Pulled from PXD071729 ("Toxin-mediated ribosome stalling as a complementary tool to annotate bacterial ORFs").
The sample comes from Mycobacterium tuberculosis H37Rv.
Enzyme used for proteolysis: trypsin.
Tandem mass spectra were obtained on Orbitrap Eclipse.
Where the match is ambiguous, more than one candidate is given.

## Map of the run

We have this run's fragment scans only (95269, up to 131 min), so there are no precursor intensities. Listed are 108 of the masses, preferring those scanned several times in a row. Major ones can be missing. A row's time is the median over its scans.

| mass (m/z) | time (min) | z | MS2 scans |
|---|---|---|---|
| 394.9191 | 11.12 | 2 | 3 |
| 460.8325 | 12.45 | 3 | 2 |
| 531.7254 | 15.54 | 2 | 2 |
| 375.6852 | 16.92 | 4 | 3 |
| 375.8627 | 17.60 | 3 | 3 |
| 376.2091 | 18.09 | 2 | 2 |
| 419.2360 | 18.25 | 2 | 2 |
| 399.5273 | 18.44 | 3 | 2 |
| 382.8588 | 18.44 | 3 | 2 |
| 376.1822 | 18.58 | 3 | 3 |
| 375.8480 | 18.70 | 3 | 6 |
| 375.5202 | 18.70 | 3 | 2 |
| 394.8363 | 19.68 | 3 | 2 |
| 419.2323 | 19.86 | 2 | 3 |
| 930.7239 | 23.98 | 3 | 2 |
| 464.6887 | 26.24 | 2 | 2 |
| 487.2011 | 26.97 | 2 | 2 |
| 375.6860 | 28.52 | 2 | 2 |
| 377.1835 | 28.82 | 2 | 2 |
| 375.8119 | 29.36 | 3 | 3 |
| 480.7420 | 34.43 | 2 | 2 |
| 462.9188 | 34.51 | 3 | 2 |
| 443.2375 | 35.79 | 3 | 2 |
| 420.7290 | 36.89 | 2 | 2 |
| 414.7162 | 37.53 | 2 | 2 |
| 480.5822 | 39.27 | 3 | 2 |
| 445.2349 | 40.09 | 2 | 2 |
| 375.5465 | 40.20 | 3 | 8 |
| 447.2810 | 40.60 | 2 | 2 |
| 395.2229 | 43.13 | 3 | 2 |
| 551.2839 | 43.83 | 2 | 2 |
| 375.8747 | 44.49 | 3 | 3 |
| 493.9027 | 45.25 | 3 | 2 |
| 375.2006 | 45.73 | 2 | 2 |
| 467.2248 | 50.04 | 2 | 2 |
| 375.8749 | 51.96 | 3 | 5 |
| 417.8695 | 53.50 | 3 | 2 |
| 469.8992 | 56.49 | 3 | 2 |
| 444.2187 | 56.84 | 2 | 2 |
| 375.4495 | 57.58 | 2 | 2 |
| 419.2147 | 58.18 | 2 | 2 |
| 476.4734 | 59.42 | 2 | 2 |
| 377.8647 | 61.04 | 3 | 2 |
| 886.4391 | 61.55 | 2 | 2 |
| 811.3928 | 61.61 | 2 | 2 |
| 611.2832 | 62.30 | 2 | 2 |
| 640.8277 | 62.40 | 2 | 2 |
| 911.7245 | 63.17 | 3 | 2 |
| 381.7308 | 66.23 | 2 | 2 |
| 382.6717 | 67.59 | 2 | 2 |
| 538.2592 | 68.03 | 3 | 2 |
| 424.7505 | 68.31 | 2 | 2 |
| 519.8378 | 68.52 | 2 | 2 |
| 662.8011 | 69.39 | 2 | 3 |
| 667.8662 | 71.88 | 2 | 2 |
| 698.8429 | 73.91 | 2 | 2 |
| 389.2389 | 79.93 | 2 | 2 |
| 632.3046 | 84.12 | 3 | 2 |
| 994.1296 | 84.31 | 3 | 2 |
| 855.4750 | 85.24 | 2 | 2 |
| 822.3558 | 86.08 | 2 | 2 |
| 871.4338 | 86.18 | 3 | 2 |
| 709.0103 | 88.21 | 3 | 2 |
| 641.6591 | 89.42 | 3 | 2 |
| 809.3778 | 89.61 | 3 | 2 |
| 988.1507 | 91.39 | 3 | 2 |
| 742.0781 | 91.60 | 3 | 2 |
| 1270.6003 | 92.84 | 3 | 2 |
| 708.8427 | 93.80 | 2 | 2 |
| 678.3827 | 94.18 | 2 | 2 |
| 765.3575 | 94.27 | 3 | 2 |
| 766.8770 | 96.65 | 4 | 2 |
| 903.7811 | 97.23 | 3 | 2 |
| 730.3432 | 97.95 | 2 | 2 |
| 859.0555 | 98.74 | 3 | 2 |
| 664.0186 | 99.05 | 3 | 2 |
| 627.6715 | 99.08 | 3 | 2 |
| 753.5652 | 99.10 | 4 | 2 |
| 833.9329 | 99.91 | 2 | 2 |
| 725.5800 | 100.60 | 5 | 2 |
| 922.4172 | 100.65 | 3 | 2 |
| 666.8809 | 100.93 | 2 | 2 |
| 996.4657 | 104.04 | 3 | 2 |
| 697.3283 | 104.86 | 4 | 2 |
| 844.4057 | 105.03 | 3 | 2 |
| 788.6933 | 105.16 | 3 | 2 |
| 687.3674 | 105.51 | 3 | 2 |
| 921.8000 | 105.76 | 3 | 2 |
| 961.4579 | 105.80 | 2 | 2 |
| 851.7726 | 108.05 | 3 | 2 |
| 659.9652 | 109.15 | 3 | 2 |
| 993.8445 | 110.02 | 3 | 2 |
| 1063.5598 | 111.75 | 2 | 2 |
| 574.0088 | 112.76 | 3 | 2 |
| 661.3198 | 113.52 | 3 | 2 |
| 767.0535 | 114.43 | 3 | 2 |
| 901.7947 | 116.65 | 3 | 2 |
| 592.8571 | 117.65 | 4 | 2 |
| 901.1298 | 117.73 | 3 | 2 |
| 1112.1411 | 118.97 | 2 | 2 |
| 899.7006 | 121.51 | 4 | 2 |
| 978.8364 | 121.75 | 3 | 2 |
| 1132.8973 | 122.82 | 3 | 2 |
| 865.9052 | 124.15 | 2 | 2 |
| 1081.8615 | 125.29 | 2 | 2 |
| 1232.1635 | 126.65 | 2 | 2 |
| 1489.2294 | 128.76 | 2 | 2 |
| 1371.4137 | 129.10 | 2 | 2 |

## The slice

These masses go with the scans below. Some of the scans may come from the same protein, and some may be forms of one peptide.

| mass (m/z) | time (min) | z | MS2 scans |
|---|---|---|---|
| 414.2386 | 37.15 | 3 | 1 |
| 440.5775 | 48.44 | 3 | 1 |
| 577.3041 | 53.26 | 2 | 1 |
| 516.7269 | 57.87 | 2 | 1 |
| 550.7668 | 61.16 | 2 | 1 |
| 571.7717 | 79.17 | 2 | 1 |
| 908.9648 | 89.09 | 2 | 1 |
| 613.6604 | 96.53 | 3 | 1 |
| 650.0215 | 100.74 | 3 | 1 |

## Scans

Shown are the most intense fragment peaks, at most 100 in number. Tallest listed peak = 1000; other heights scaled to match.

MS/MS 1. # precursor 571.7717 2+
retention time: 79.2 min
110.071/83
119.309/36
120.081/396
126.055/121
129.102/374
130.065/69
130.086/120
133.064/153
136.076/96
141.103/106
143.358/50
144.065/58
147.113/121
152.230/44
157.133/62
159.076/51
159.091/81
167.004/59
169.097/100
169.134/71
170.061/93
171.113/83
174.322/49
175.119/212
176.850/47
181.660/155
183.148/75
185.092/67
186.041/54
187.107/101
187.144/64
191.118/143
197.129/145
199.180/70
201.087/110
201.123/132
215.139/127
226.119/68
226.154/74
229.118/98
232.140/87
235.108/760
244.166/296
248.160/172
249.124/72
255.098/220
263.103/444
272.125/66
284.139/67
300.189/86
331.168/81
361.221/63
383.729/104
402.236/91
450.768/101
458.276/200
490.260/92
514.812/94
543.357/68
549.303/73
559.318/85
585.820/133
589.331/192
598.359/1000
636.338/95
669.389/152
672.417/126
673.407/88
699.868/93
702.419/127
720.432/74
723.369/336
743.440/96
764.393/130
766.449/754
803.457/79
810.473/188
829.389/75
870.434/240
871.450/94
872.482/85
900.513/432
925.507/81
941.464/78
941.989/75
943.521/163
Best hit: [Acetyl]-TEFSSFSAPK (confident, 99%)
Fragment ions: 147.11 (y1); 244.17 (y2); 402.24 (y4); 549.30 (y5); 636.34 (y6); 723.37 (y7); 870.43 (y8); 144.07 (b1); 129.10 (y1-H2O); 130.09 (y1-NH3); 226.15 (y2-H2O); 255.10 (b2-H2O); 120.08 (imm. F)

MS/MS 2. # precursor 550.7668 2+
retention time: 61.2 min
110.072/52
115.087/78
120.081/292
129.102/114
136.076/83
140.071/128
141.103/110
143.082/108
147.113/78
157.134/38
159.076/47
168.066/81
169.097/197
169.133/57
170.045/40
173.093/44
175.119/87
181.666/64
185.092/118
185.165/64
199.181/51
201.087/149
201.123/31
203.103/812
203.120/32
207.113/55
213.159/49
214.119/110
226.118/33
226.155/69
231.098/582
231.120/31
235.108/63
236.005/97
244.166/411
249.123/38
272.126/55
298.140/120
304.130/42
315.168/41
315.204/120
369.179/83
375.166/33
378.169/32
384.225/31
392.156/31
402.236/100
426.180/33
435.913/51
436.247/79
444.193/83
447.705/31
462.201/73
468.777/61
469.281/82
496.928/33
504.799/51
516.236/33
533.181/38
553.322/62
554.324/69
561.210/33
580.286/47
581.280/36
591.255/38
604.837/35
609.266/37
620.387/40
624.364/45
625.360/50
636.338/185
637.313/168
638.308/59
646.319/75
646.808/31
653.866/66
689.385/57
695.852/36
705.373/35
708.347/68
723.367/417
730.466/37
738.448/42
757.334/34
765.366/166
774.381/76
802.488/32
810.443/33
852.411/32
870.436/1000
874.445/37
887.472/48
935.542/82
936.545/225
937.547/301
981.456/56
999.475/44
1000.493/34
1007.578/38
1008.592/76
Against scan 1, the neutral mass is about 42.01 Da lighter. Shared peaks include scan 1's y1, y2, y4, y6, y7 and y8.
Best hit: TEFSSFSAPK (confident, 99%)
Fragment ions: 147.11 (y1); 244.17 (y2); 315.20 (y3); 402.24 (y4); 636.34 (y6); 723.37 (y7); 870.44 (y8); 999.48 (y9); 231.10 (b2); 378.17 (b3); 129.10 (y1-H2O); 226.16 (y2-H2O); 384.23 (y4-H2O); 203.10 (a2); 141.10 (internal AP-CO); 159.08 (internal SA); 169.10 (internal AP); 207.11 (internal FS-CO); 235.11 (internal FS); 120.08 (imm. F)

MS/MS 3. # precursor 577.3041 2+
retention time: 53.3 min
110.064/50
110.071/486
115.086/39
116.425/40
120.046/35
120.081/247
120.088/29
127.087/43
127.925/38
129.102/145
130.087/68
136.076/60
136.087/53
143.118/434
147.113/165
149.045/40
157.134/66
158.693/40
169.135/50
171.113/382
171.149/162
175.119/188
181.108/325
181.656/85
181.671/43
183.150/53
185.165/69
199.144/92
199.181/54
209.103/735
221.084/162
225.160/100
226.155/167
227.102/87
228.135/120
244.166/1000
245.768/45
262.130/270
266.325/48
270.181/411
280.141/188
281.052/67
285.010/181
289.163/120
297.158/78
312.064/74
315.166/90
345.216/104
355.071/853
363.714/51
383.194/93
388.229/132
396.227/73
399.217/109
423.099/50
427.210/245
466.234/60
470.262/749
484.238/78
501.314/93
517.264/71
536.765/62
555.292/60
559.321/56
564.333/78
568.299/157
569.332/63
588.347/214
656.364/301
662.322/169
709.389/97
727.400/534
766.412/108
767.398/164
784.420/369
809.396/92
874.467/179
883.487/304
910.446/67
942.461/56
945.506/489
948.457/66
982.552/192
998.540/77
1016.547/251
Best hit: HAAFPIGDTPK (confident, 99%)
Fragment ions: 147.11 (y1); 244.17 (y2); 345.22 (y3); 517.26 (y5); 727.40 (y7); 874.47 (y8); 945.51 (y9); 1016.55 (y10); 209.10 (b2); 280.14 (b3); 427.21 (b4); 809.40 (b8); 910.45 (b9); 129.10 (y1-H2O); 130.09 (y1-NH3); 226.16 (y2-H2O); 709.39 (y7-H2O); 998.54 (y10-H2O); 262.13 (b3-H2O); 181.11 (a2); 399.22 (a4); 568.30 (parent-H2O^2); 383.19 (internal PIGD); 484.24 (internal PIGDT); 110.07 (imm. H); 120.08 (imm. F)
Further peaks fit a co-eluting peptide: AVVVQSVPEPK (2+, m/z 576.83): 171.11 (b2); 270.18 (b3); 470.26 (y4); 569.33 (y5); 656.36 (y6); 784.42 (y7); 883.49 (y8); 982.55 (y9)

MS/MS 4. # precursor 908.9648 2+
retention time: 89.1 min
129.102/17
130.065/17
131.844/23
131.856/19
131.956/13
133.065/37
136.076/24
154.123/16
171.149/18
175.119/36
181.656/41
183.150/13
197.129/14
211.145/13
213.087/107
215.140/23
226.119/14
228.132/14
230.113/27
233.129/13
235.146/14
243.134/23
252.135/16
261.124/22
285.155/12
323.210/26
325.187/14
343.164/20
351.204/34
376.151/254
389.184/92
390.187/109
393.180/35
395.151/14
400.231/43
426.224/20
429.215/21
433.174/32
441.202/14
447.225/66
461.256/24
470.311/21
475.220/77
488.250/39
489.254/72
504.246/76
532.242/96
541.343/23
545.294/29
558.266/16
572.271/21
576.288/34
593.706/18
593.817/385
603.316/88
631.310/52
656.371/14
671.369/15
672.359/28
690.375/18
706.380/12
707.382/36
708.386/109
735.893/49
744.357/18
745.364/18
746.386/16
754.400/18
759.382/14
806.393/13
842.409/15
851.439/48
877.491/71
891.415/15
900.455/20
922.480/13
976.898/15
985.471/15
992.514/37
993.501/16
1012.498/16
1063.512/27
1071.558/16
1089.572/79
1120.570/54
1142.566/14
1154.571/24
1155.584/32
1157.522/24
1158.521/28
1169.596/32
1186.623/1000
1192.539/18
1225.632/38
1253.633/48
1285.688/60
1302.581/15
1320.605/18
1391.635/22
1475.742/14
Best hit: GVPDYVPPDSAQFVAVR (probable, 90%)
Fragment ions: 175.12 (y1); 877.49 (y8); 992.51 (y9); 1089.57 (y10); 545.29 (y10^2); 1186.62 (y11); 593.82 (y11^2); 1285.69 (y12); 532.24 (b5); 631.31 (b6); 488.25 (y9-NH3^2); 1071.56 (y10-H2O); 1169.60 (y11-NH3); 129.10 (a2); 504.25 (a5); 603.32 (a6); 900.46 (parent-NH3^2); 197.13 (internal VP); 213.09 (internal PD); 376.15 (internal PDY); 475.22 (internal VPDY); 572.27 (internal PDYVP); 136.08 (imm. Y)

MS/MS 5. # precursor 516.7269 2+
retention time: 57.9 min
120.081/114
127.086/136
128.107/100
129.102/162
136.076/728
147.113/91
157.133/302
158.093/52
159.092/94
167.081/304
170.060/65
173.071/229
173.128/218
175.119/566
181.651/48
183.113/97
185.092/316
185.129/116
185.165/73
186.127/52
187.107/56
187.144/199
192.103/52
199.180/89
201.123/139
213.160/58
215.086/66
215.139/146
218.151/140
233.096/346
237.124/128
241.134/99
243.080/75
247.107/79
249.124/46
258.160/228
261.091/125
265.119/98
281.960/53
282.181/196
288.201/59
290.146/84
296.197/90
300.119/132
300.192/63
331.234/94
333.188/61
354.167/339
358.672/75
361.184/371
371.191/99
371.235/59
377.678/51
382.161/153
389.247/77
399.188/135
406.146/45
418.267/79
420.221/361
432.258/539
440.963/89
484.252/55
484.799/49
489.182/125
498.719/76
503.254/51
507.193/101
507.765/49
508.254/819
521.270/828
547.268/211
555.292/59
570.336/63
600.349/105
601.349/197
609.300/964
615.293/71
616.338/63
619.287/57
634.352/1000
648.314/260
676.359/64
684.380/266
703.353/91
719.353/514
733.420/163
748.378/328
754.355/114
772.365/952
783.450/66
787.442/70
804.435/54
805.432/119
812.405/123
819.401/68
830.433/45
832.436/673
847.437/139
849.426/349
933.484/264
Best hit: EMYTFADR (confident, 99%)
Fragment ions: 175.12 (y1); 290.15 (y2); 361.18 (y3); 508.25 (y4); 609.30 (y5); 772.37 (y6); 261.09 (b2); 158.09 (y1-NH3); 754.36 (y6-H2O); 377.68 (y6-H2O^2); 243.08 (b2-H2O); 406.15 (b3-H2O); 507.19 (b4-H2O); 233.10 (a2); 120.08 (imm. F); 136.08 (imm. Y)

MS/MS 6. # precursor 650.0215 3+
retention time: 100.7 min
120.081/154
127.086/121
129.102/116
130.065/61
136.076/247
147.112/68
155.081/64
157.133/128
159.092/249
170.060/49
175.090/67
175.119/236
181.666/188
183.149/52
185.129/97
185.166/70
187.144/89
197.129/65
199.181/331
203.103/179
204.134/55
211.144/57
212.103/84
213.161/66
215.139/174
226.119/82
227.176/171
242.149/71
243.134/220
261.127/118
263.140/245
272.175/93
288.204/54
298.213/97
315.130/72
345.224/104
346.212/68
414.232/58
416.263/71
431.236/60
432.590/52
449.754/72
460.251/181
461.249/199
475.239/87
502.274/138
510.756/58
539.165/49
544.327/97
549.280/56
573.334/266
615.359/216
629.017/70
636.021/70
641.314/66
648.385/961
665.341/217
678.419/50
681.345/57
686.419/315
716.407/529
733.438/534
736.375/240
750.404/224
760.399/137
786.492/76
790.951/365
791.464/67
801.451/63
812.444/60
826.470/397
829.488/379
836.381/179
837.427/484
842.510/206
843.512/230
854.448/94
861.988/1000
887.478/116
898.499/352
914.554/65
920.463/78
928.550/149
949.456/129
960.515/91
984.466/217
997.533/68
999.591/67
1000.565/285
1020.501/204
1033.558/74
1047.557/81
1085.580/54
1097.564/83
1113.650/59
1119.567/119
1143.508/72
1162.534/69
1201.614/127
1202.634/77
Best hit: DKDQSYVLAVLTAQQLR (confident, 99%)
Fragment ions: 175.12 (y1); 288.20 (y2); 416.26 (y3); 544.33 (y4); 615.36 (y5); 716.41 (y6); 829.49 (y7); 928.55 (y8); 999.59 (y9); 836.38 (b7); 949.46 (b8); 475.24 (b8^2); 1020.50 (b9); 510.76 (b9^2); 1119.57 (b10); 887.48 (b16^2); 226.12 (b2-H2O); 136.08 (imm. Y)

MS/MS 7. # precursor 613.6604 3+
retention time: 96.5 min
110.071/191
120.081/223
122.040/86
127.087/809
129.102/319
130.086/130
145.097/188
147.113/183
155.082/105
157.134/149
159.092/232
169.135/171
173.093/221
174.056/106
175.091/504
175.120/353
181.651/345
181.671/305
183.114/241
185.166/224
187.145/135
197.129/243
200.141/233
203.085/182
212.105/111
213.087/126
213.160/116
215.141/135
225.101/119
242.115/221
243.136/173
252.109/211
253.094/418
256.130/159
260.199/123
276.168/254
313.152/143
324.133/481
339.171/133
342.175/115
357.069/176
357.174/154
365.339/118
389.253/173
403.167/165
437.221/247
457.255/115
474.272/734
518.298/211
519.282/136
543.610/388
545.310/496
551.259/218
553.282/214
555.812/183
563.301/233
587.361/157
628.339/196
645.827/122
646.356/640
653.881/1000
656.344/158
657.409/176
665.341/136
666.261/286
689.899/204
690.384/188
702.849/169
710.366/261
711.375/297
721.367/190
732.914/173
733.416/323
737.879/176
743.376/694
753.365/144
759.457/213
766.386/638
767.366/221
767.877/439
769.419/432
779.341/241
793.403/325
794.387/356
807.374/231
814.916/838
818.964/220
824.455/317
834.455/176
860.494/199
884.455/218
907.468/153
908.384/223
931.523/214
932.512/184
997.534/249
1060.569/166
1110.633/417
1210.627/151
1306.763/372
Best hit: AMTASAPVLLDHLSDVAK (confident, 99%)
Fragment ions: 147.11 (y1); 519.28 (y5); 769.42 (y7); 884.46 (y8); 997.53 (y9); 1110.63 (y10); 555.81 (y10^2); 1306.76 (y12); 653.88 (y12^2); 732.91 (y14^2); 818.96 (y16^2); 203.09 (b2); 129.10 (y1-H2O); 130.09 (y1-NH3); 200.14 (y2-H2O); 824.46 (b9-H2O); 175.09 (a2); 110.07 (imm. H)
Further peaks fit a co-eluting peptide: NHSPDDIEATIQEITR (3+, m/z 613.63): 175.12 (y1); 252.11 (b2); 276.17 (y2); 389.25 (y3); 518.30 (y4); 646.36 (y5); 779.34 (b7); 860.49 (y7); 908.38 (b8); 931.52 (y8); 1060.57 (y9)

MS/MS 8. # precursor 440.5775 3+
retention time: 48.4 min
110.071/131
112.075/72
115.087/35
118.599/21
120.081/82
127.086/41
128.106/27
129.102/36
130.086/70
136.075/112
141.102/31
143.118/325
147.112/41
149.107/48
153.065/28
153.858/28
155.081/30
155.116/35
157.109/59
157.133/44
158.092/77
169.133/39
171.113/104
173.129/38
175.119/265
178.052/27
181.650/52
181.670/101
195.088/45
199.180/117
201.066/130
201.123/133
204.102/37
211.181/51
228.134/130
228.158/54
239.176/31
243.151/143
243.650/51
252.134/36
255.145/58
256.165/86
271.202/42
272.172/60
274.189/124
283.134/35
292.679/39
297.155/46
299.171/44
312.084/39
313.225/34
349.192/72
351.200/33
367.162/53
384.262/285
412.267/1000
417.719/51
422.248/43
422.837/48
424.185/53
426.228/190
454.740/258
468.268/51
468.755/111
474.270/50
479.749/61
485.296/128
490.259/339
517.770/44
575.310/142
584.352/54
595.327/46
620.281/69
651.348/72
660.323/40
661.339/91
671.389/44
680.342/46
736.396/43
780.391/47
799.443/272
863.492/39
Best hit: GLGIAGPGPN[Deamidated]GRPR (confident, 99%)
Fragment ions: 175.12 (y1); 272.17 (y2); 485.30 (y4); 243.15 (y4^2); 349.19 (y6^2); 426.23 (y8^2); 454.74 (y9^2); 490.26 (y10^2); 575.31 (y12^2); 171.11 (b2); 228.13 (b3); 157.11 (y1-H2O); 158.09 (y1-NH3); 255.15 (y2-NH3); 468.27 (y4-NH3); 680.34 (y6-NH3); 417.72 (y8-NH3^2); 143.12 (a2); 252.13 (internal PGP); 299.17 (internal GIAG); 367.16 (internal PGPN[Deamidated]); 424.19 (internal PGPN[Deamidated]G)

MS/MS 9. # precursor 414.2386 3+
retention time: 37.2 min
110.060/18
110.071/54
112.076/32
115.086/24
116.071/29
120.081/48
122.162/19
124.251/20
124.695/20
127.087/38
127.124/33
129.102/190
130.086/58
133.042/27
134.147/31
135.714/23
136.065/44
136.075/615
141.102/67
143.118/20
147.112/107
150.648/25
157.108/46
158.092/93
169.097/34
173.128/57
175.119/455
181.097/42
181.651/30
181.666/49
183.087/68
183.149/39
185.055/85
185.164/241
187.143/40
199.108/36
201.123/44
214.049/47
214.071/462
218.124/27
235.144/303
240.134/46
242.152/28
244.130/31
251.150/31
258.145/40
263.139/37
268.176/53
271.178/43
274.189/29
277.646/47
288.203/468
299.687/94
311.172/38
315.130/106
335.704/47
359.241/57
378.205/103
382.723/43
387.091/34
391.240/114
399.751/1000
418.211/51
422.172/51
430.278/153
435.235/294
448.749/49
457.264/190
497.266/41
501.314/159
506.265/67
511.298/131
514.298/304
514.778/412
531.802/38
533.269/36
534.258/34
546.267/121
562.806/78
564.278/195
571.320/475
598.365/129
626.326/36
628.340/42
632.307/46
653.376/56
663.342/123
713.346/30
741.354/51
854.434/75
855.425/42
Best hit: VLDDKRPELR (confident, 99%)
Fragment ions: 175.12 (y1); 288.20 (y2); 514.30 (y4); 335.70 (y5^2); 399.75 (y6^2); 457.26 (y7^2); 514.78 (y8^2); 157.11 (y1-H2O); 158.09 (y1-NH3); 271.18 (y2-NH3); 653.38 (y5-NH3); 391.24 (y6-NH3^2); 448.75 (y7-NH3^2); 506.27 (y8-NH3^2); 562.81 (y9-NH3^2); 277.65 (b5-NH3^2); 185.16 (a2); 244.13 (internal DK); 511.30 (internal KRPE)
Further peaks fit a co-eluting peptide: DDPAAAIR (2+, m/z 414.71): 359.24 (y3); 430.28 (y4); 501.31 (y5); 598.37 (y6)

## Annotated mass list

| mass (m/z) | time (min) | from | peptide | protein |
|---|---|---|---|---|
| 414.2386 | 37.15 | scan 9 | VLDDKRPELR | hisS |
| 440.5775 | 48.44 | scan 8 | GLGIAGPGPN[Deamidated]GRPR | mnmA |
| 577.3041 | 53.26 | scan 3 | HAAFPIGDTPK | mnmA |
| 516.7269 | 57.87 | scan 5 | EMYTFADR | hisS |
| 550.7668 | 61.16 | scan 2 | TEFSSFSAPK | hisS |
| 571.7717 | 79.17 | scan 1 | [Acetyl]-TEFSSFSAPK | hisS |
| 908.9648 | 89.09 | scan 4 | GVPDYVPPDSAQFVAVR | hisS |
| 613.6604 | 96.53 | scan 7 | AMTASAPVLLDHLSDVAK | hisS |
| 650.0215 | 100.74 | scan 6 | DKDQSYVLAVLTAQQLR | mnmA |

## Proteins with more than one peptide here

- Scans 1, 2, 4, 5, 7 and 9: 5 peptides of Histidine--tRNA ligase (hisS, P9WFV5). These scans cover residues 2-28, 68-75 and 207-234 of its 423 residues.
- Scans 3, 6 and 8: 3 peptides of tRNA-specific 2-thiouridylase MnmA (mnmA, P9WJS5). These scans cover residues 142-169 and 239-252 of its 367 residues.